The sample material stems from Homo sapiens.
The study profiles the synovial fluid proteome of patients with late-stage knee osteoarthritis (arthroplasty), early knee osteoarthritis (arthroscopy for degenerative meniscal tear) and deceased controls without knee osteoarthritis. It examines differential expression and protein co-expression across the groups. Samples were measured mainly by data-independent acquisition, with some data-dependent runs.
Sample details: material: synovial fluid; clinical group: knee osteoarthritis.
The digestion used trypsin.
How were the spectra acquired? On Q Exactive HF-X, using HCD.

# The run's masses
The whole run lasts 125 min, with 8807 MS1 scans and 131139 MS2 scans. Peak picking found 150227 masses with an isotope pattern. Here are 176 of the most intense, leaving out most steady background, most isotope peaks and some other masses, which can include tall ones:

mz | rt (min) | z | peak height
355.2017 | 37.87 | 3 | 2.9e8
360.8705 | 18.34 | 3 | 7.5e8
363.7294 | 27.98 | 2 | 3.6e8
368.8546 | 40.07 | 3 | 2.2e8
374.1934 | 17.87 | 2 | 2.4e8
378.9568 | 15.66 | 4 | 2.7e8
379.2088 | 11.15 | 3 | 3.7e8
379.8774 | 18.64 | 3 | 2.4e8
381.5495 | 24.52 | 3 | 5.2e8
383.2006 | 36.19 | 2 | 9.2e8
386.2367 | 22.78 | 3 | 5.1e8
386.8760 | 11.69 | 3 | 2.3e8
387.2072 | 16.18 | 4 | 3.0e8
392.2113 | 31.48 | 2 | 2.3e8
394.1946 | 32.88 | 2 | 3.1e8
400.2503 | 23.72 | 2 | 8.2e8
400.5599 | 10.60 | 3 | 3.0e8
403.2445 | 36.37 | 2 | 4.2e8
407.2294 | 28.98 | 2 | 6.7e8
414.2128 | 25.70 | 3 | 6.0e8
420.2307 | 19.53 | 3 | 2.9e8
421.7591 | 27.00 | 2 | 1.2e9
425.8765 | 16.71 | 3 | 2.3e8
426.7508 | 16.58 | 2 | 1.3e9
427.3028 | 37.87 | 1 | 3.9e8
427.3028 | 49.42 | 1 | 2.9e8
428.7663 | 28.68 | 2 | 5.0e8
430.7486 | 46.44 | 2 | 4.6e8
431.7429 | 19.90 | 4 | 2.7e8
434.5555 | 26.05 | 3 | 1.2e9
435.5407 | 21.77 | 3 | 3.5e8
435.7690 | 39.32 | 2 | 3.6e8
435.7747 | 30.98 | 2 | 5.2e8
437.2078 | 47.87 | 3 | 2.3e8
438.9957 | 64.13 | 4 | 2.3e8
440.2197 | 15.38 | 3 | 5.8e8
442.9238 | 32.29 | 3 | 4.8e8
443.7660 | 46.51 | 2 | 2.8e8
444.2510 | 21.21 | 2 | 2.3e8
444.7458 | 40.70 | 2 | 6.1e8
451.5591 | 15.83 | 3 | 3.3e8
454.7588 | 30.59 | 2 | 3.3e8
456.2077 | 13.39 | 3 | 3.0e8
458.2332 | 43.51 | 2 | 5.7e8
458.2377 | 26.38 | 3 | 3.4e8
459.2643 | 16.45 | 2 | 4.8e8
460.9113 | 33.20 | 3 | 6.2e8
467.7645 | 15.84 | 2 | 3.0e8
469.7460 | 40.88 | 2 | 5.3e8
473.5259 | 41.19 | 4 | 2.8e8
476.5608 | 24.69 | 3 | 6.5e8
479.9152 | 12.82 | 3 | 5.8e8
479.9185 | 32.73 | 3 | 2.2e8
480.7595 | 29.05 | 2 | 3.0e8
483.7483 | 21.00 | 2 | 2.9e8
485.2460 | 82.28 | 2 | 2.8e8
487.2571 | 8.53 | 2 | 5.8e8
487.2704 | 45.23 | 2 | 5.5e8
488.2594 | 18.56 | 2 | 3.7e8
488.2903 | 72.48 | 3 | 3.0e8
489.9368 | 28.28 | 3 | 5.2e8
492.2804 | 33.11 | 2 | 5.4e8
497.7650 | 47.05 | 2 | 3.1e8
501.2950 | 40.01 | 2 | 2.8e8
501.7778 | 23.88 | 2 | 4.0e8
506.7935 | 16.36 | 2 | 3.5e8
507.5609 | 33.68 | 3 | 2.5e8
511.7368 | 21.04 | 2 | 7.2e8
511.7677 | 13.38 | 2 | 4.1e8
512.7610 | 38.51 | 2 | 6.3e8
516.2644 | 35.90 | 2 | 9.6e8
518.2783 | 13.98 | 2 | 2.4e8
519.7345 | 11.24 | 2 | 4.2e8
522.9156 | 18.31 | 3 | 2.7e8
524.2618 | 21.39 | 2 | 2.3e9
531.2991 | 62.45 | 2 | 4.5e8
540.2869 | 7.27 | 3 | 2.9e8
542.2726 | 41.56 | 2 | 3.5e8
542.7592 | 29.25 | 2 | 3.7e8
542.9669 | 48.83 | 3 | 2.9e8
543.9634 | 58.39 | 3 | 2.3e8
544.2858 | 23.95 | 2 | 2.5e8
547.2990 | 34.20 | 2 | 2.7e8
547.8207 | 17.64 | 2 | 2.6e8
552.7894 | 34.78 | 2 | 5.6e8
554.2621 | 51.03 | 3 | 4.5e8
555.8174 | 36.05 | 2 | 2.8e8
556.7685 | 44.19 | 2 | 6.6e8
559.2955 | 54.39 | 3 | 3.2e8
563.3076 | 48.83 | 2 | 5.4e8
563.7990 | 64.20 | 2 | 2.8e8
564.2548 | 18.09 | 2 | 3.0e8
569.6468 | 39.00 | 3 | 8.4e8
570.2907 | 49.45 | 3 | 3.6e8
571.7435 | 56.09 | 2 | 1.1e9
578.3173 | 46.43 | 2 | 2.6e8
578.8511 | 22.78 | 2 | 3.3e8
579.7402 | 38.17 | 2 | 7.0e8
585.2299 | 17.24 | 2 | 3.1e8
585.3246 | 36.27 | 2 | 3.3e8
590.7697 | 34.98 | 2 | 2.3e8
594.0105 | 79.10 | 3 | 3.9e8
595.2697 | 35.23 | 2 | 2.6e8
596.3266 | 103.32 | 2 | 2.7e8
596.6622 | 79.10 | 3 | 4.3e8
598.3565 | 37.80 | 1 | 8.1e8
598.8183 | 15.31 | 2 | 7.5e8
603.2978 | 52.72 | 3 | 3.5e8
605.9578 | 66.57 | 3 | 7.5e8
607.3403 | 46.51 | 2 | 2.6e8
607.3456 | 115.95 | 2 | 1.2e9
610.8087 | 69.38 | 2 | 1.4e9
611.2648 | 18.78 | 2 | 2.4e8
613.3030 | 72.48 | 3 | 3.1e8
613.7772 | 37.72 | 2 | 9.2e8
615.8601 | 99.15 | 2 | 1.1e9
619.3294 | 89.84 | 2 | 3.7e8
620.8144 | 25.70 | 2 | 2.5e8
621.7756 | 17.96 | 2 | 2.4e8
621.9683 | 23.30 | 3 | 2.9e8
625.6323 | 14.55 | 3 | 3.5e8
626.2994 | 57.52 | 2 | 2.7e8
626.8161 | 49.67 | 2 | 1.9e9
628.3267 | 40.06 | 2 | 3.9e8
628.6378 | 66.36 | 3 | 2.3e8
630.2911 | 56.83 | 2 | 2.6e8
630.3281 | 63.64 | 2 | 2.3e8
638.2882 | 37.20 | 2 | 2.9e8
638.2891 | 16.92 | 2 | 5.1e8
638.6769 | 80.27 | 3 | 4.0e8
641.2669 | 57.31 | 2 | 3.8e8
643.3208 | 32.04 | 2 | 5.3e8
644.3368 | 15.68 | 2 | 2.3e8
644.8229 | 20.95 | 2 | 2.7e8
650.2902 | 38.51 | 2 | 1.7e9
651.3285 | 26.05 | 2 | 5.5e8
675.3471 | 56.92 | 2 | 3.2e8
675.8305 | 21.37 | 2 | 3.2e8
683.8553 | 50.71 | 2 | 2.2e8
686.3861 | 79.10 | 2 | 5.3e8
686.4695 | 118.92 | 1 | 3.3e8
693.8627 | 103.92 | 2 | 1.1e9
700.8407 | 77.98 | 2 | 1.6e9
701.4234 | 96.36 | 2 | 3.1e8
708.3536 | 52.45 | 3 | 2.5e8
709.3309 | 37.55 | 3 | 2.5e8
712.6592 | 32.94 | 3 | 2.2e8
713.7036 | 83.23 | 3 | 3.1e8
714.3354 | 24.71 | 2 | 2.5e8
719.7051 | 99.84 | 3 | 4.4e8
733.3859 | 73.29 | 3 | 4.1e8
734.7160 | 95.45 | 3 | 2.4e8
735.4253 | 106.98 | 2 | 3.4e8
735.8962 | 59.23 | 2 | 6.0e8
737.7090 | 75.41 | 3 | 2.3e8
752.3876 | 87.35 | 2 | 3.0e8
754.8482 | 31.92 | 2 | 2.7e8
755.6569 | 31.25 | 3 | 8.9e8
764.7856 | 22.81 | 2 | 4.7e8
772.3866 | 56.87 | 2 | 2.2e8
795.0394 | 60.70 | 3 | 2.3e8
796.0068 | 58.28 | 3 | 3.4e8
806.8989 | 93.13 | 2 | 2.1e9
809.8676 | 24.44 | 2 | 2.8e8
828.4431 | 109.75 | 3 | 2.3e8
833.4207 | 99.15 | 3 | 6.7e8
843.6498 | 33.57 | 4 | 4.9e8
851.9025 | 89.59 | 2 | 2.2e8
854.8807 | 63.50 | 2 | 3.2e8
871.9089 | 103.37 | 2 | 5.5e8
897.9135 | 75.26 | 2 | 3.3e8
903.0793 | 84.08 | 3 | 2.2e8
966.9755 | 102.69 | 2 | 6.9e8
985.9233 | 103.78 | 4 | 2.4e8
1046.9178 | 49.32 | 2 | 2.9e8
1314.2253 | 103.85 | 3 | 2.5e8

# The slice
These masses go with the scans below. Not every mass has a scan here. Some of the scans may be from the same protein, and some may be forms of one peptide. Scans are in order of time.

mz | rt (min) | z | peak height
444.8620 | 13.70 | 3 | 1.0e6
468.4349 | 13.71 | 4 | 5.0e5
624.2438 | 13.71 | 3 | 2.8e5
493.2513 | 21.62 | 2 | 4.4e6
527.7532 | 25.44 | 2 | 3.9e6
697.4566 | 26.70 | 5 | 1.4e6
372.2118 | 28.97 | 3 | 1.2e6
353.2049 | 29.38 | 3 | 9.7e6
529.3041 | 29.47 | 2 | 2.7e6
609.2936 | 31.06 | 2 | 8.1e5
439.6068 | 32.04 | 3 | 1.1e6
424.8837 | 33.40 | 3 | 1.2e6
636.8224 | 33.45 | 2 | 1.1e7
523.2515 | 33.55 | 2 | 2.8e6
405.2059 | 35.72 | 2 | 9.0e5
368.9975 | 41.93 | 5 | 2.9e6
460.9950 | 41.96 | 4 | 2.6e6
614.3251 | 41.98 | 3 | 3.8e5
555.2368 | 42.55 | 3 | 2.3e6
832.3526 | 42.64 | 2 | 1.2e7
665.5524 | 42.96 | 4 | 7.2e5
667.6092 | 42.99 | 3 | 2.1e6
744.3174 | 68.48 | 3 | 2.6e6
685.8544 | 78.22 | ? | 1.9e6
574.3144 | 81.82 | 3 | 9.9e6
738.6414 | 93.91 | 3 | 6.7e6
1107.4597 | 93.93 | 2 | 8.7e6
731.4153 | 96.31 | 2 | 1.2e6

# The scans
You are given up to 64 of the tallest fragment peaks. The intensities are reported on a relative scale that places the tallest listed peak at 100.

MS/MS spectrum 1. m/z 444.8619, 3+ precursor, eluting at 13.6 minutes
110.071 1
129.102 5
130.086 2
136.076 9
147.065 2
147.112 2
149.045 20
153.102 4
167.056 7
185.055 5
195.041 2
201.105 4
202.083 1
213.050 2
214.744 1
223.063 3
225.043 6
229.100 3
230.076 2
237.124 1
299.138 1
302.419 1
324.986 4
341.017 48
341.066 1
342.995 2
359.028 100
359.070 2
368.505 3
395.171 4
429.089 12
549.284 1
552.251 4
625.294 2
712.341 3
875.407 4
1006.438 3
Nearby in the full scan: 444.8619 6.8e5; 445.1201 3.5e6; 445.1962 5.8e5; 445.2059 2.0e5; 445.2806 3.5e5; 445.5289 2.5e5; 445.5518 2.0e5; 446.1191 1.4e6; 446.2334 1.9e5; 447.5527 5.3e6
Fragment matches: 147.112 is y1, 549.284 is y4, 712.341 is y5, 875.407 is y6, 1006.438 is y7, 552.251 is y8 2+, 368.505 is y8 3+, 230.076 is b2, 129.102 is y1-H2O, 130.086 is y1-NH3, 213.050 is b2-NH3, 202.083 is a2, 299.138 is a3, 136.076 is immonium Y
Match: DNPMYYC(cam)NKK, 90%
From: Attractin (ATRN, O75882)

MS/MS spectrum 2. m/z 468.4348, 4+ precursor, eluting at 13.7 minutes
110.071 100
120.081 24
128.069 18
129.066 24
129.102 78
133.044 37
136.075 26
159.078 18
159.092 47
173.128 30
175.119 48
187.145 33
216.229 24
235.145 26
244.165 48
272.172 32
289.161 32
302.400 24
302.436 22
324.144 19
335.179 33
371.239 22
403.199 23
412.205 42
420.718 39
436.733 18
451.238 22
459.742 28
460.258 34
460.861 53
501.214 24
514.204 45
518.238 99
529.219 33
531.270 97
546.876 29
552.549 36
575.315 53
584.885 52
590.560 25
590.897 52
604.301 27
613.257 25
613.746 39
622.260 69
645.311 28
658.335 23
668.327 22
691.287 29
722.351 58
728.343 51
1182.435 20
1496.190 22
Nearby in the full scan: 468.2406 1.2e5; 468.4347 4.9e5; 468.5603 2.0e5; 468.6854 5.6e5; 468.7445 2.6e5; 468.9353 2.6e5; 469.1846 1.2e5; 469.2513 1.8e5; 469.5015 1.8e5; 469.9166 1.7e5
Fragment matches: 175.119 is y1, 272.172 is y2, 371.239 is y3, 531.270 is y4, 668.327 is y5, 529.219 is y8 2+, 622.260 is y9 2+, 460.861 is y10 3+, 514.204 is y11 3+, 552.549 is y12 3+, 590.560 is y13 3+, 613.257 is y9-H2O 2+, 613.746 is y9-NH3 2+, 110.071 is immonium H, 133.044 is immonium C(cam), 159.092 is immonium W, 590.897 is y13 3+ M+1
Match: TNDC(cam)HWC(cam)NDHC(cam)VPR, 99%
From: Attractin (ATRN, O75882)

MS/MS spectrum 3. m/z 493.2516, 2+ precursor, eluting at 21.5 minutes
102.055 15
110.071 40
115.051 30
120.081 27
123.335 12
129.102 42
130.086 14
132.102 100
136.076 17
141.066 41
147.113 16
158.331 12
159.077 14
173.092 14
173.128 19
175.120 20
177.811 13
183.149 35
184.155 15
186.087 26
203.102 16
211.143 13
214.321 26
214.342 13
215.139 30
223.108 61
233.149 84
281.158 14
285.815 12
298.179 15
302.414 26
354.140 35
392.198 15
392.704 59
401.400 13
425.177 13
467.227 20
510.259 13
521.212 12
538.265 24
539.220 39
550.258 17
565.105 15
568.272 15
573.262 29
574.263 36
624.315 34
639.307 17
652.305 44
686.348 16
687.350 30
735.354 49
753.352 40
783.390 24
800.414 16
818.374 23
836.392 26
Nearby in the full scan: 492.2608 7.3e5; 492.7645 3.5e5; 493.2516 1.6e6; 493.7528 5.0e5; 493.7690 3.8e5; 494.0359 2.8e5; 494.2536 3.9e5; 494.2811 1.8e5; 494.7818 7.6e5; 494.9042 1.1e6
Fragment matches: 132.102 is y1, 233.149 is y2, 800.414 is y7, 115.051 is b2, 186.087 is b3, 539.220 is b6, 652.305 is b7, 753.352 is b8, 215.139 is y2-H2O, 521.212 is b6-H2O, 836.392 is b9-H2O, 354.140 is int. SEH, 425.177 is int. ASEH, 467.227 is int. SEHI, 102.055 is immonium E, 110.071 is immonium H
Match: GGASEHITTL, 99%
From: Complement component C8 beta chain (C8B, P07358)

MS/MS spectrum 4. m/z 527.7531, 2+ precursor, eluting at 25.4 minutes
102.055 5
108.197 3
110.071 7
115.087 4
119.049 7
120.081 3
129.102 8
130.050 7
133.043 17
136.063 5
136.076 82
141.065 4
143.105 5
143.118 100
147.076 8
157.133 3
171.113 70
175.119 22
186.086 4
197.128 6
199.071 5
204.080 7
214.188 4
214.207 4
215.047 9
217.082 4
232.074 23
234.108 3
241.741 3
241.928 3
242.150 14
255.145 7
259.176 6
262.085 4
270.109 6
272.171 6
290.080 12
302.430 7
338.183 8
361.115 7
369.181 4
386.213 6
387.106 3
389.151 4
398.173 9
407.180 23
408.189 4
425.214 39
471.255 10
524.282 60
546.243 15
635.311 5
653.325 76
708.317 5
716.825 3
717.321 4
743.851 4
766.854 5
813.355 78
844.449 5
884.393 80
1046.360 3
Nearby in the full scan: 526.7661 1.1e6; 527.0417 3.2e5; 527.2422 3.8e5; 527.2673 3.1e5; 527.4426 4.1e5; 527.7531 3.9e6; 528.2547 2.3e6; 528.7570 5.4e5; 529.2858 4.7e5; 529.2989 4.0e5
Fragment matches: 175.119 is y1, 338.183 is y2, 425.214 is y3, 524.282 is y4, 653.325 is y5, 813.355 is y6, 407.180 is y6 2+, 884.393 is y7, 171.113 is b2, 242.150 is b3, 717.321 is b7, 408.189 is y3-NH3, 635.311 is y5-H2O, 398.173 is y6-H2O 2+, 143.118 is a2, 204.080 is int. AC(cam)-CO, 232.074 is int. AC(cam), 262.085 is int. C(cam)E-CO, 290.080 is int. C(cam)E, 361.115 is int. AC(cam)E, 389.151 is int. C(cam)EV, 102.055 is immonium E, 133.043 is immonium C(cam), 136.076 is immonium Y
Match: GLAC(cam)EVSYR, 99%
From: Complement component C8 beta chain (C8B, P07358)

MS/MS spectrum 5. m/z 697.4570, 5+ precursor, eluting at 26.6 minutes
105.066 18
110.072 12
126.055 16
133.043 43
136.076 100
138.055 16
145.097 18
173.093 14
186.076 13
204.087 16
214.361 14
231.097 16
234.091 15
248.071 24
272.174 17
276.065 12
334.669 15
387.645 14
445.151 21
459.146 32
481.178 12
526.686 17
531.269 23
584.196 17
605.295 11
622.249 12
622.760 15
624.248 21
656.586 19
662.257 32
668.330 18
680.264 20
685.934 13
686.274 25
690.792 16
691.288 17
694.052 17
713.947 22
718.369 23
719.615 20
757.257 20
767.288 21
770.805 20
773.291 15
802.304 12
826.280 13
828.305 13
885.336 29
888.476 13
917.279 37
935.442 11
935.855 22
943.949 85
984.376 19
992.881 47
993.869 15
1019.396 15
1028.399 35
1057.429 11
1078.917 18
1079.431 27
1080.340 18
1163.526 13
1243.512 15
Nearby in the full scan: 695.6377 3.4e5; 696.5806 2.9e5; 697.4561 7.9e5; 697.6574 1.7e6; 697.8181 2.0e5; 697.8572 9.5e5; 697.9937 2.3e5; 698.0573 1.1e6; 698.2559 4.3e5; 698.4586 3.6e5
Compared with scan 2, this peptide measures about 1612.54 Da heavier. Shared peaks include that scan's y2, y4, y5 and y9 2+.
Fragment matches: 272.174 is y2, 531.269 is y4, 668.330 is y5, 334.669 is y5 2+, 1057.429 is y8, 1243.512 is y9, 622.249 is y9 2+, 690.792 is y10 2+, 770.805 is y11 2+, 828.305 is y12 2+, 885.336 is y13 2+, 935.855 is y14 2+, 624.248 is y14 3+, 992.881 is y15 2+, 662.257 is y15 3+, 1028.399 is y16 2+, 685.934 is y16 3+, 1078.917 is y17 2+, 719.615 is y17 3+, 276.065 is b2, 757.257 is b6, 917.279 is b7, 459.146 is b7 2+, 1080.340 is b8, 584.196 is b9 2+, 984.376 is y15-NH3 2+, 1019.396 is y16-H2O 2+, 133.043 is a1, 248.071 is a2, 694.052 is precursor-NH3 5+, 145.097 is int. TA-CO, 173.093 is int. TA, 110.072 is immonium H, 136.076 is immonium Y, 686.274 is y16 3+ M+1, 691.288 is y10 2+ M+1
Match: C(cam)DQHTDC(cam)YSC(cam)TANTNDC(cam)HWC(cam)NDHC(cam)VPR, 99%
From: Attractin (ATRN, O75882)

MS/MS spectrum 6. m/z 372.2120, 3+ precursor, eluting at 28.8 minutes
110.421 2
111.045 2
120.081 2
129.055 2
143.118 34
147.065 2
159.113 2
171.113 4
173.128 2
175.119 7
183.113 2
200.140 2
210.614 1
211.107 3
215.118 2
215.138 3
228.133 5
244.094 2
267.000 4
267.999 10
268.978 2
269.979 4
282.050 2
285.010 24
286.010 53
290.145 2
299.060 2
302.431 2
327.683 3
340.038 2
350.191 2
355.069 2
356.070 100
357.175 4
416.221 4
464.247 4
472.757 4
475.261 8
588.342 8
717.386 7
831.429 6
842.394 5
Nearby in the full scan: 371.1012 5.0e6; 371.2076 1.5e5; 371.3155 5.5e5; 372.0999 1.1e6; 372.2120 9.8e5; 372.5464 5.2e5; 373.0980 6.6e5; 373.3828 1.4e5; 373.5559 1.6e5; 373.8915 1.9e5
Fragment matches: 175.119 is y1, 290.145 is y2, 475.261 is y3, 588.342 is y4, 717.386 is y5, 831.429 is y6, 416.221 is y6 2+, 472.757 is y7 2+, 171.113 is b2, 350.191 is y5-H2O 2+, 464.247 is y7-NH3 2+, 143.118 is a2, 357.175 is int. LNE
Match: GILNEIK(cam)DR, 75%
From: Complement component C8 beta chain (C8B, P07358), if the peptide is right

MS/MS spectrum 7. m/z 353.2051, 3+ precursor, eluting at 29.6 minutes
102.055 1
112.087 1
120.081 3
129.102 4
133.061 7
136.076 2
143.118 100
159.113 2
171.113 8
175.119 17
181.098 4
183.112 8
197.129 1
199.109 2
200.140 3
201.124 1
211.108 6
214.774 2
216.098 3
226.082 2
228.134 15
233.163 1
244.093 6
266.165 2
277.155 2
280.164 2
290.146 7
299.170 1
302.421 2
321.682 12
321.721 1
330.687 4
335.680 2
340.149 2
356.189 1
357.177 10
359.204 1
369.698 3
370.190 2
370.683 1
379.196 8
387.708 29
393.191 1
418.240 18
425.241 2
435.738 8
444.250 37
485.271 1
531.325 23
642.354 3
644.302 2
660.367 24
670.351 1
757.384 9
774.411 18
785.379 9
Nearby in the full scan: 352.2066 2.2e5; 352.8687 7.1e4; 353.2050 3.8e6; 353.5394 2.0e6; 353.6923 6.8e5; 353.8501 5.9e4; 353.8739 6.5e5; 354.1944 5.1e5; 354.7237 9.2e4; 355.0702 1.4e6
Fragment matches: 175.119 is y1, 290.146 is y2, 418.240 is y3, 531.325 is y4, 266.165 is y4 2+, 660.367 is y5, 330.687 is y5 2+, 774.411 is y6, 387.708 is y6 2+, 444.250 is y7 2+, 171.113 is b2, 642.354 is y5-H2O, 321.682 is y5-H2O 2+, 757.384 is y6-NH3, 379.196 is y6-NH3 2+, 435.738 is y7-NH3 2+, 143.118 is a2, 200.140 is int. LN-CO, 216.098 is int. NE-CO, 226.082 is int. NE-H2O, 228.134 is int. LN, 244.093 is int. NE, 357.177 is int. LNE, 485.271 is int. NEIK, 102.055 is immonium E, 112.087 is immonium R-NH3
Match: GILNEIKDR, 99%
From: Complement component C8 beta chain (C8B, P07358)

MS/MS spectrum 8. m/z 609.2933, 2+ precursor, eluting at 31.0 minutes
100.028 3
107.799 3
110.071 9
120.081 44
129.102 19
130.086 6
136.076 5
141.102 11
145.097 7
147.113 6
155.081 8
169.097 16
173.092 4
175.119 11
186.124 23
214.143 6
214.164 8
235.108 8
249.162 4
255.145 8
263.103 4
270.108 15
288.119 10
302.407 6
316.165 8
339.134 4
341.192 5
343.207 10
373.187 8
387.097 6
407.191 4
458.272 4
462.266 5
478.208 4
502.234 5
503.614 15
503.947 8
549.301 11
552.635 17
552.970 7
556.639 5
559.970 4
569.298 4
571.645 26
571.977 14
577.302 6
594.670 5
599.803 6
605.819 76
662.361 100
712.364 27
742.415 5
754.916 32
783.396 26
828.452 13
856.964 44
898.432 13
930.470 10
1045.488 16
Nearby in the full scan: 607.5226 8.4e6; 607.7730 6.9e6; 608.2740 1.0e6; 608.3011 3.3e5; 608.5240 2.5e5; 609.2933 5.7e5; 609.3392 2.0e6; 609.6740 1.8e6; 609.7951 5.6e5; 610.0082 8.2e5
Fragment matches: 175.119 is y1, 462.266 is y4, 549.301 is y5, 712.364 is y6, 783.396 is y7, 930.470 is y8, 1045.488 is y9, 173.092 is b2, 288.119 is b3, 155.081 is b2-H2O, 270.108 is b3-H2O, 145.097 is a2, 120.081 is immonium F, 136.076 is immonium Y
Match: ATDFAYSSTVR, 99%
From: Complement component C8 beta chain (C8B, P07358)

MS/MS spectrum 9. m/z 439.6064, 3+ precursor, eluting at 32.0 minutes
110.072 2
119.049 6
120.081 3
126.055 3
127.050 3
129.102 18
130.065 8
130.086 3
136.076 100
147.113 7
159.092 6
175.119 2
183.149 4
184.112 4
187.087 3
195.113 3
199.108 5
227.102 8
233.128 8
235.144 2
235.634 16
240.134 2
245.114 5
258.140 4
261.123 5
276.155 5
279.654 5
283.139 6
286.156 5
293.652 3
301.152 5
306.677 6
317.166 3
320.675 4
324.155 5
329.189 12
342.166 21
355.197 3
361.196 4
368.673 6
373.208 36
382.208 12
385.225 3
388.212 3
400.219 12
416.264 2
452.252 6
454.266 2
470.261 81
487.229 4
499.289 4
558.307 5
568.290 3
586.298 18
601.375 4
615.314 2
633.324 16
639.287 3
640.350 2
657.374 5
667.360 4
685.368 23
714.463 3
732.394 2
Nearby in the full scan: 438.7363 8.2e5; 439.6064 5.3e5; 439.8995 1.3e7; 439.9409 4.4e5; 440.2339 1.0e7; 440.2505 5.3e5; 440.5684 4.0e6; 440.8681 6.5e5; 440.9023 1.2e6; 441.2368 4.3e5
Fragment matches: 175.119 is y1, 416.264 is y3, 601.375 is y4, 714.463 is y5, 120.081 is immonium F
Match: KVEFVLK(cam)QLR, 35%
From: Attractin (ATRN, O75882), if the peptide is right

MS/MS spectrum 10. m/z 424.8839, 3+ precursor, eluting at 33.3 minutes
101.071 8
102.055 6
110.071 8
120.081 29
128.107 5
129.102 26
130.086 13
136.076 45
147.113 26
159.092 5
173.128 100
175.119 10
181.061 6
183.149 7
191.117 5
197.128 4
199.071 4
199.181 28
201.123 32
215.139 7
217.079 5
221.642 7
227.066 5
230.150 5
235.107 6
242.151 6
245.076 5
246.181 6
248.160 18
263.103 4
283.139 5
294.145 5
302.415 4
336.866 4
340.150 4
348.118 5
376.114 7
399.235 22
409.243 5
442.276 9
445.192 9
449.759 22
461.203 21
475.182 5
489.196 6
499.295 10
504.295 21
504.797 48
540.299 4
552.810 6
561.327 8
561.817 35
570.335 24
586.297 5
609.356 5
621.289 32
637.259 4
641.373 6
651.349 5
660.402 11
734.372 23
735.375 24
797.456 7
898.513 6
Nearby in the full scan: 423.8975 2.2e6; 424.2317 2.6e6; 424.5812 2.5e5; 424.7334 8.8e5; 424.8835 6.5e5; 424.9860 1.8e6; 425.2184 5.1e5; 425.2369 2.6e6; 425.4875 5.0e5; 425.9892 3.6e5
Fragment matches: 175.119 is y1, 442.276 is y4, 221.642 is y4 2+, 499.295 is y5, 570.335 is y6, 641.373 is y7, 217.079 is b2, 199.071 is b2-H2O, 102.055 is immonium E
Match: SEAAC(cam)LAAGPGIR, 90%
From: Attractin (ATRN, O75882)

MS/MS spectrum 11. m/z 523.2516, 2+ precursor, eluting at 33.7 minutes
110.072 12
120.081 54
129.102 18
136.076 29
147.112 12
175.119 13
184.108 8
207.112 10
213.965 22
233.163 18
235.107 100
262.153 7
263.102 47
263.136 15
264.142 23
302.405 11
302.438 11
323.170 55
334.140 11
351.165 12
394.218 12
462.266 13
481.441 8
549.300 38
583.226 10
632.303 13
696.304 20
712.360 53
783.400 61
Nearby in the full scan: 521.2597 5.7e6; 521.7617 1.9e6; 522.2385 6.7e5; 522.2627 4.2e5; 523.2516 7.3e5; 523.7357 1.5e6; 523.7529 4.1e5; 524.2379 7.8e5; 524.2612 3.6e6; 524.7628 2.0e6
Relative to scan 8, this peptide measures about 172.08 Da lighter. The peaks in common include that scan's y1, y4, y5, y6 and y7.
Fragment matches: 175.119 is y1, 462.266 is y4, 549.300 is y5, 712.360 is y6, 783.400 is y7, 263.102 is b2, 334.140 is b3, 235.107 is a2, 120.081 is immonium F, 136.076 is immonium Y
Match: DFAYSSTVR, 99%
From: Complement component C8 beta chain (C8B, P07358)

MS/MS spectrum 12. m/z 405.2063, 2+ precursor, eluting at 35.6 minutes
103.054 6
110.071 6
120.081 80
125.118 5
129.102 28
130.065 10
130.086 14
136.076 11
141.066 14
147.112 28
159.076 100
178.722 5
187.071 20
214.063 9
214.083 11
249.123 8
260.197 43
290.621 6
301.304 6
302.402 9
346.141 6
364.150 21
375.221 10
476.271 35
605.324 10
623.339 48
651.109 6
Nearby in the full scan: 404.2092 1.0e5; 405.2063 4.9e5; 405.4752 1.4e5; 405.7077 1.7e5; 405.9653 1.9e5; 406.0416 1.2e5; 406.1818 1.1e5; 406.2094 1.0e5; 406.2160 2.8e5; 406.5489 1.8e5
Fragment matches: 147.112 is y1, 260.197 is y2, 375.221 is y3, 476.271 is y4, 623.339 is y5, 187.071 is b2, 129.102 is y1-H2O, 130.086 is y1-NH3, 605.324 is y5-H2O, 159.076 is a2, 249.123 is int. FT, 346.141 is int. FTD-H2O, 364.150 is int. FTD, 120.081 is immonium F
Match: GEFTDLK, 99%
From: Centromere/kinetochore protein zw10 homolog (ZW10, O43264)

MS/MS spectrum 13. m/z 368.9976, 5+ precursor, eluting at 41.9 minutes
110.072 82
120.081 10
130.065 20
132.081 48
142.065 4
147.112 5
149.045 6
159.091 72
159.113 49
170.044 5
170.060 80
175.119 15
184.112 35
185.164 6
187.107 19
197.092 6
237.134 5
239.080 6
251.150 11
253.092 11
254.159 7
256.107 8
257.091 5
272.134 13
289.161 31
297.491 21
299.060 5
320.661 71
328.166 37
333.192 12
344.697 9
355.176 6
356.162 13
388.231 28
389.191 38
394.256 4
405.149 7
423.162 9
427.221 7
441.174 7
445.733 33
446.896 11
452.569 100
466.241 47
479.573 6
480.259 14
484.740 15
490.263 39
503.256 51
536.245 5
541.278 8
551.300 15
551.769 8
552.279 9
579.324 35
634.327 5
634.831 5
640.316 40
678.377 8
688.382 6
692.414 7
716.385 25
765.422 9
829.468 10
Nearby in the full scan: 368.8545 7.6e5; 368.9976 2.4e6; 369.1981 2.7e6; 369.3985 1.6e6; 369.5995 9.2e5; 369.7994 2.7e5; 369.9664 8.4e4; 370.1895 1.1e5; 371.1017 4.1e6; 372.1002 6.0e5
Fragment matches: 175.119 is y1, 289.161 is y2, 388.231 is y3, 503.256 is y4, 640.316 is y5, 320.661 is y5 2+, 389.191 is y6 2+, 445.733 is y7 2+, 297.491 is y7 3+, 551.769 is y9 2+, 452.569 is y11 3+, 490.263 is y12 3+, 272.134 is y2-NH3, 256.107 is b2-H2O, 355.176 is b3-H2O, 159.113 is int. SV-CO, 187.107 is int. SV, 251.150 is int. LH, 253.092 is int. HD, 254.159 is int. PR, 466.241 is int. PRPD, 579.324 is int. PRPDL, 716.385 is int. PRPDLH, 110.072 is immonium H, 159.091 is immonium W
Match: WSVLPRPDLHHDVNR, 99%
From: Attractin (ATRN, O75882)

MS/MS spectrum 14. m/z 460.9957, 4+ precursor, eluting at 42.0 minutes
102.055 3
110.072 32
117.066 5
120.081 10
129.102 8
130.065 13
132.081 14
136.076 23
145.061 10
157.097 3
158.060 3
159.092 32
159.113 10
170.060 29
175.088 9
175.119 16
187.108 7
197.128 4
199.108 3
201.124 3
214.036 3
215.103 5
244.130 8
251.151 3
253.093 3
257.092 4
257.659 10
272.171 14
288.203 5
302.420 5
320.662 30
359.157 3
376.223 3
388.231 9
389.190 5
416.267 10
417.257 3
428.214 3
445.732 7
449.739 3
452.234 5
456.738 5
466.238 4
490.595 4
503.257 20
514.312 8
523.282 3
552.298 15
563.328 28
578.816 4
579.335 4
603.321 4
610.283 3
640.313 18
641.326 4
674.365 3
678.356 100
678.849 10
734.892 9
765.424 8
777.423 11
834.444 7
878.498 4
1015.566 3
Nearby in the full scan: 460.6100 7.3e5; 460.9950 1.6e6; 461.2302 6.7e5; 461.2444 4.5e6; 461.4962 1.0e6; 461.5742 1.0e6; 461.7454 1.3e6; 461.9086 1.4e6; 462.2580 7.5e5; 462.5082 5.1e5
Same neutral mass as scan 13, at another charge and at about the same time. Shared peaks include scan 13's y1, y3, y4, y5, y5 2+, y6 2+ and y7 2+.
Fragment matches: 175.119 is y1, 388.231 is y3, 503.257 is y4, 640.313 is y5, 320.662 is y5 2+, 389.190 is y6 2+, 445.732 is y7 2+, 678.356 is y11 2+, 734.892 is y12 2+, 523.282 is y13 3+, 552.298 is y14 3+, 456.738 is precursor-NH3 4+, 159.113 is int. SV-CO, 187.108 is int. SV, 215.103 is int. DV, 251.151 is int. LH, 253.093 is int. HD, 466.238 is int. PRPD, 110.072 is immonium H, 159.092 is immonium W
Match: WSVLPRPDLHHDVNR, 99%
From: Attractin (ATRN, O75882)

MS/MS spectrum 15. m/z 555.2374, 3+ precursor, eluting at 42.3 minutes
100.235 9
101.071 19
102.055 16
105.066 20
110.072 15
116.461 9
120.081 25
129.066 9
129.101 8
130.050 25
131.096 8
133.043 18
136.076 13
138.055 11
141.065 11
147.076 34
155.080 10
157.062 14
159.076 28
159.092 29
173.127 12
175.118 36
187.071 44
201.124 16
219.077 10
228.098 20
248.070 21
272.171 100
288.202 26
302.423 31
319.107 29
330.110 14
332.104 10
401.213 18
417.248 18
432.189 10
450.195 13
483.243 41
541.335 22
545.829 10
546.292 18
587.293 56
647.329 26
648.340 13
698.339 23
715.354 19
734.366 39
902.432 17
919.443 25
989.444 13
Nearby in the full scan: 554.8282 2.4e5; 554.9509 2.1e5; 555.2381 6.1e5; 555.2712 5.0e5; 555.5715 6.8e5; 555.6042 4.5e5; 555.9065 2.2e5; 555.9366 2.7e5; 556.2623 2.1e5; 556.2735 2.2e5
Fragment matches: 175.118 is y1, 272.171 is y2, 401.213 is y3, 587.293 is y4, 715.354 is y5, 248.070 is b2, 319.107 is b3, 432.189 is b4, 101.071 is immonium Q, 102.055 is immonium E, 133.043 is immonium C(cam), 159.092 is immonium W
Match: SC(cam)ALDQNC(cam)QWEPR, 99%
From: Attractin (ATRN, O75882)

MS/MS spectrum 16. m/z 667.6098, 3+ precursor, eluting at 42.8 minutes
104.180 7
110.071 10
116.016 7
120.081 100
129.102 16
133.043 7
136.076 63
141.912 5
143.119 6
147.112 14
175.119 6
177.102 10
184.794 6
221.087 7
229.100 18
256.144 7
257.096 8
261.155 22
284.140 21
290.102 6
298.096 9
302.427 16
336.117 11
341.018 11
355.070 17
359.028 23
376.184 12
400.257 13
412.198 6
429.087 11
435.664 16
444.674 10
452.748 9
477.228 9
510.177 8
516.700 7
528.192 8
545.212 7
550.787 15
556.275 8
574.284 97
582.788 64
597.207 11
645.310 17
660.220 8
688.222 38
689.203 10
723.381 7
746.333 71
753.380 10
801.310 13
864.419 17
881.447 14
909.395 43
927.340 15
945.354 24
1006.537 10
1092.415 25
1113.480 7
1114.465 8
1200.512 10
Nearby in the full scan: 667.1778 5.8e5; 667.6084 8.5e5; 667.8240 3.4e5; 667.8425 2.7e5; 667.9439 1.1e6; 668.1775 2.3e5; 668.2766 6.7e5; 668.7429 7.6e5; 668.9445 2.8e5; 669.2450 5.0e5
Fragment matches: 147.112 is y1, 261.155 is y3, 376.184 is y4, 477.228 is y5, 574.284 is y6, 746.333 is y8, 909.395 is y9, 1113.480 is y11, 1200.512 is y12, 298.096 is b2, 528.192 is b4, 688.222 is b5, 801.310 is b6, 444.674 is b7 2+, 945.354 is b8, 1092.415 is b9, 129.102 is y1-H2O, 556.275 is y6-H2O, 510.177 is b4-H2O, 435.664 is b7-H2O 2+, 927.340 is b8-H2O, 660.220 is a5, 336.117 is int. YGD, 110.071 is immonium H, 120.081 is immonium F, 133.043 is immonium C(cam), 136.076 is immonium Y
Match: HC(cam)ETC(cam)ISGFYGDPTN(deam)GGK, 99%
From: Attractin (ATRN, O75882)

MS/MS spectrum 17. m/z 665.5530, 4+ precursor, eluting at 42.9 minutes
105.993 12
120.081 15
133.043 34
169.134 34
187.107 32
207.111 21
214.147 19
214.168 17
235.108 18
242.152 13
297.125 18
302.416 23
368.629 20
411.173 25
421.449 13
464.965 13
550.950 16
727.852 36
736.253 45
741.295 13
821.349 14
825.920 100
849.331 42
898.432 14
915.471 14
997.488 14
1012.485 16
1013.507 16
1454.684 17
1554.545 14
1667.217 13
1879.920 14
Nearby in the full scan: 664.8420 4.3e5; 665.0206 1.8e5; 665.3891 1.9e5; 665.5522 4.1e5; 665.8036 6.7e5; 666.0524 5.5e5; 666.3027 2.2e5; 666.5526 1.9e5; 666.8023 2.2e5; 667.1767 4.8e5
Fragment matches: 1012.485 is y8, 1454.684 is y13, 727.852 is y13 2+, 825.920 is y15 2+, 550.950 is y15 3+, 736.253 is b6, 368.629 is b6 2+, 849.331 is b7, 187.107 is int. VS, 133.043 is immonium C(cam)
Match: GSRC(cam)DC(cam)IC(cam)PVGSQGLAC(cam)EVSYRK, 60%
From: Complement component C8 beta chain (C8B, P07358), if the peptide is right

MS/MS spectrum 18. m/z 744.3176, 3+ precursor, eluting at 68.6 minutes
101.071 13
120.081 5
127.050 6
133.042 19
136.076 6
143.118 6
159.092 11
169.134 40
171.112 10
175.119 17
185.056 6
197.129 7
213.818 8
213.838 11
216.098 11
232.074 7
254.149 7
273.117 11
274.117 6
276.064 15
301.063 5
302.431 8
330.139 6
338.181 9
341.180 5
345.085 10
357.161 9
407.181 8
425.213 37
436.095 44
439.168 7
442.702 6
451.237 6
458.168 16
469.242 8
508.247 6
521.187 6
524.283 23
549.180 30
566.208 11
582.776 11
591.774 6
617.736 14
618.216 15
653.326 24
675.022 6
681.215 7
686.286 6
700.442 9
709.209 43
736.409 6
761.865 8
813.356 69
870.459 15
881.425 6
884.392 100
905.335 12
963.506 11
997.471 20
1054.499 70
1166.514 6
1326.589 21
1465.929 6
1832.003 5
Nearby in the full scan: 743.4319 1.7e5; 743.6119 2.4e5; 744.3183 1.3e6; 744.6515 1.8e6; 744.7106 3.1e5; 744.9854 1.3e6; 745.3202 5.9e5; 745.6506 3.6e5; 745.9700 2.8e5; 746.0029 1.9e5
Relative to scan 4, the neutral mass is about 1176.44 Da heavier. The peaks in common include scan 4's y1, y2, y3, y4, y5, y6, y6 2+ and y7.
Fragment matches: 175.119 is y1, 338.181 is y2, 425.213 is y3, 524.283 is y4, 653.326 is y5, 813.356 is y6, 407.181 is y6 2+, 884.392 is y7, 442.702 is y7 2+, 997.471 is y8, 1054.499 is y9, 591.774 is y10 2+, 761.865 is y14 2+, 276.064 is b2, 436.095 is b3, 549.180 is b4, 709.209 is b5, 905.335 is b7, 582.776 is y10-H2O 2+, 133.042 is a1, 521.187 is a4, 681.215 is a5, 143.118 is int. GL-CO, 169.134 is int. PV-CO, 171.112 is int. GL, 197.129 is int. PV, 216.098 is int. SQ, 232.074 is int. AC(cam), 254.149 is int. PVG, 273.117 is int. GSQ, 330.139 is int. GSQG, 341.180 is int. PVGS, 357.161 is int. C(cam)PV, 469.242 is int. PVGSQ, 101.071 is immonium Q, 136.076 is immonium Y
Match: C(cam)DC(cam)IC(cam)PVGSQGLAC(cam)EVSYR, 99%
From: Complement component C8 beta chain (C8B, P07358)

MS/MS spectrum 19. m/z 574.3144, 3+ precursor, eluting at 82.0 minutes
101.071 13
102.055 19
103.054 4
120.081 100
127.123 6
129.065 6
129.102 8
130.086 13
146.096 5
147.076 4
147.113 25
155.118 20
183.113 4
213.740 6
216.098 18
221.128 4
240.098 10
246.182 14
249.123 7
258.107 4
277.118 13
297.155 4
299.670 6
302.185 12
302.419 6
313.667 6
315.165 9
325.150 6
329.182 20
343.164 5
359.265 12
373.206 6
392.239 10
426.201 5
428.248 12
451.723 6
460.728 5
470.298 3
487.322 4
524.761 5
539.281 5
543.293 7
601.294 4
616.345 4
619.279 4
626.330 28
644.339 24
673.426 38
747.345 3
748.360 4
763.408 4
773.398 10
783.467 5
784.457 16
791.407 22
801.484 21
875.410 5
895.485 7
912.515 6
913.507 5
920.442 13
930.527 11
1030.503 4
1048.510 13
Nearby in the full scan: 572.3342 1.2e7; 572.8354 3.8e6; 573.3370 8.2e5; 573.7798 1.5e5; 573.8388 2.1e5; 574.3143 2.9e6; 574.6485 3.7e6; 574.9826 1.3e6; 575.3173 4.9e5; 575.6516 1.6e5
Fragment matches: 147.113 is y1, 801.484 is y7, 930.527 is y8, 791.407 is b6, 920.442 is b7, 460.728 is b7 2+, 129.102 is y1-H2O, 130.086 is y1-NH3, 784.457 is y7-NH3, 912.515 is y8-H2O, 913.507 is y8-NH3, 644.339 is b5-H2O, 773.398 is b6-H2O, 451.723 is b7-H2O 2+, 763.408 is a6, 101.071 is immonium Q, 102.055 is immonium E
Match: NKKYQEEVPVYVPK, 60%
From: Centromere/kinetochore protein zw10 homolog (ZW10, O43264), if the peptide is right

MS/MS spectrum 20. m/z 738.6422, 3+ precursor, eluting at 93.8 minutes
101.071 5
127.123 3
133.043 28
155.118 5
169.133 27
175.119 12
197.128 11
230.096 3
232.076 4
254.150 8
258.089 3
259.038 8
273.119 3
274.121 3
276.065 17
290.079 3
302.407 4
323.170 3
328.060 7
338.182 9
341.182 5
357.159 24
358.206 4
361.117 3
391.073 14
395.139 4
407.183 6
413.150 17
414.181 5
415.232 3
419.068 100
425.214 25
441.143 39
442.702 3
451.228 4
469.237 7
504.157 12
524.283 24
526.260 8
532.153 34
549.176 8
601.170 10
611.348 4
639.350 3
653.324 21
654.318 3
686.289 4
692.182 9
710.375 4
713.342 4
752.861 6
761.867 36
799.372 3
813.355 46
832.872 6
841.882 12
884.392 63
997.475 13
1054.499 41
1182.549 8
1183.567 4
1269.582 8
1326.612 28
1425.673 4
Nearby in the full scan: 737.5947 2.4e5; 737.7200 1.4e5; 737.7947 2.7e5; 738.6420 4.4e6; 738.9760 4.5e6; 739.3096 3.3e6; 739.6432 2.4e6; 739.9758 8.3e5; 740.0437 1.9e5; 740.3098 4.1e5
Fragment matches: none
Match: no reliable match

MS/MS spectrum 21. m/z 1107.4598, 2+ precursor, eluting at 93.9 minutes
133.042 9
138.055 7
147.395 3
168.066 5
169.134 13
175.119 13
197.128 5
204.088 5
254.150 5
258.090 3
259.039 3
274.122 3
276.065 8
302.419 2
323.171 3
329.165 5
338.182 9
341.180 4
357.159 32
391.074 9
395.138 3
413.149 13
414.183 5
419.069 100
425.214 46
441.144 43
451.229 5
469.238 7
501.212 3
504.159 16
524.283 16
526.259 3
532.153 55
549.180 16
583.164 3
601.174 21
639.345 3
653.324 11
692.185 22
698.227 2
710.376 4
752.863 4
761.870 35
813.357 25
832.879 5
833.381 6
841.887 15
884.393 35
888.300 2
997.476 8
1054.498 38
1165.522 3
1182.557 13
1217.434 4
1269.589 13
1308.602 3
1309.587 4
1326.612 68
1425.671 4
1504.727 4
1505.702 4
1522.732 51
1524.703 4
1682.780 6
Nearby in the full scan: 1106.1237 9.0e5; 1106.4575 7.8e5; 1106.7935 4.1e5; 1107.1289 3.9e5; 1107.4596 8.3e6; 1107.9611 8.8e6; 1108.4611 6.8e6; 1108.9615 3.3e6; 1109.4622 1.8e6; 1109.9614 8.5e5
Fragment matches: none
Match: unknown

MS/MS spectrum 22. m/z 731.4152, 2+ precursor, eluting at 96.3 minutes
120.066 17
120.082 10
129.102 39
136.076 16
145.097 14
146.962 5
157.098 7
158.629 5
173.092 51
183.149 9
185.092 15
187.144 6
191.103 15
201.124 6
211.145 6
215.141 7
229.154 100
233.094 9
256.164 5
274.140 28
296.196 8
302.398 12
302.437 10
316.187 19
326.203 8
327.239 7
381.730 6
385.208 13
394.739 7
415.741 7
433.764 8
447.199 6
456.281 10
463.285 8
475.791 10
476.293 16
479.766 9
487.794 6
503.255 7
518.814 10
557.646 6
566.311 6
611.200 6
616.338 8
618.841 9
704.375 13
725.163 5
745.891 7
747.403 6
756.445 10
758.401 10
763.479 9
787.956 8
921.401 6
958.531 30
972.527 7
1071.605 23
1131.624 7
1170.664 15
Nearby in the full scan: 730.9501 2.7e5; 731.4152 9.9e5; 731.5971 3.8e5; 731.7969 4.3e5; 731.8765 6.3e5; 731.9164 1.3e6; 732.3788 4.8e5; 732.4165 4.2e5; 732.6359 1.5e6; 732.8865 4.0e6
Fragment matches: 120.066 is y1, 191.103 is y2, 327.239 is b3, 456.281 is b4, 958.531 is b8, 479.766 is b8 2+, 1071.605 is b9, 1170.664 is b10, 173.092 is y2-H2O, 274.140 is y3-H2O, 211.145 is b2-NH3, 616.338 is int. PLYEL, 136.076 is immonium Y
Match: VKVEPLYELVTAT, 99%
From: Complement component C8 beta chain (C8B, P07358)

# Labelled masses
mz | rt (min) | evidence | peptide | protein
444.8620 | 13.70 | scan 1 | DNPMYYC(cam)NKK | ATRN
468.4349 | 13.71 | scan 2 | TNDC(cam)HWC(cam)NDHC(cam)VPR | ATRN
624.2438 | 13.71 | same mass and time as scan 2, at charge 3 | TNDC(cam)HWC(cam)NDHC(cam)VPR | ATRN
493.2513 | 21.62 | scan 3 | GGASEHITTL | C8B
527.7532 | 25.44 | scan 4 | GLAC(cam)EVSYR | C8B
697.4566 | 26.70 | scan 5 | C(cam)DQHTDC(cam)YSC(cam)TANTNDC(cam)HWC(cam)NDHC(cam)VPR | ATRN
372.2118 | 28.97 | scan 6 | GILNEIK(cam)DR (uncertain) | C8B, if the peptide is right
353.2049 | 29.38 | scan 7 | GILNEIKDR | C8B
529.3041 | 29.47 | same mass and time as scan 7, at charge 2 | GILNEIKDR | C8B
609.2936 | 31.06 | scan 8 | ATDFAYSSTVR | C8B
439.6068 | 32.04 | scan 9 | KVEFVLK(cam)QLR (only a guess) | ATRN, if the peptide is right
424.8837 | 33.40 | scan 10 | SEAAC(cam)LAAGPGIR | ATRN
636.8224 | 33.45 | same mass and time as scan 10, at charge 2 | SEAAC(cam)LAAGPGIR | ATRN
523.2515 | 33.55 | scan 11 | DFAYSSTVR | C8B
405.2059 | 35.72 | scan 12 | GEFTDLK | ZW10
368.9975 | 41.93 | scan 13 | WSVLPRPDLHHDVNR | ATRN
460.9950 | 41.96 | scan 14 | WSVLPRPDLHHDVNR | ATRN
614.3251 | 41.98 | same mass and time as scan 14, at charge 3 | WSVLPRPDLHHDVNR | ATRN
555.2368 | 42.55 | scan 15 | SC(cam)ALDQNC(cam)QWEPR | ATRN
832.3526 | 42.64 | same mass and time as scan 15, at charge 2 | SC(cam)ALDQNC(cam)QWEPR | ATRN
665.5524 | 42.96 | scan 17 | GSRC(cam)DC(cam)IC(cam)PVGSQGLAC(cam)EVSYRK (uncertain) | C8B, if the peptide is right
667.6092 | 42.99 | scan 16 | HC(cam)ETC(cam)ISGFYGDPTN(deam)GGK | ATRN
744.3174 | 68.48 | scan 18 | C(cam)DC(cam)IC(cam)PVGSQGLAC(cam)EVSYR | C8B
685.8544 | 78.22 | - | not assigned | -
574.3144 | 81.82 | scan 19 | NKKYQEEVPVYVPK (uncertain) | ZW10, if the peptide is right
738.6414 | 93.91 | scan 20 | not assigned | -
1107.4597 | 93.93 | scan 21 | not assigned | -
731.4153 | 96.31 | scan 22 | VKVEPLYELVTAT | C8B

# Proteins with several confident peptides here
- Scans 1, 2, 5, 10, 13, 14, 15 and 16: 7 peptides of Attractin (ATRN, O75882). These scans cover residues 600-614, 653-665, 704-730, 750-759, 764-776 and 1088-1105 of its 1429 residues. Scan 9 may belong here too.
- Scans 3, 4, 7, 8, 11, 18 and 22: 7 peptides of Complement component C8 beta chain (C8B, P07358). These scans cover residues 405-413, 429-438, 465-486 and 521-539 of its 591 residues. Scans 6 and 17 may belong here too.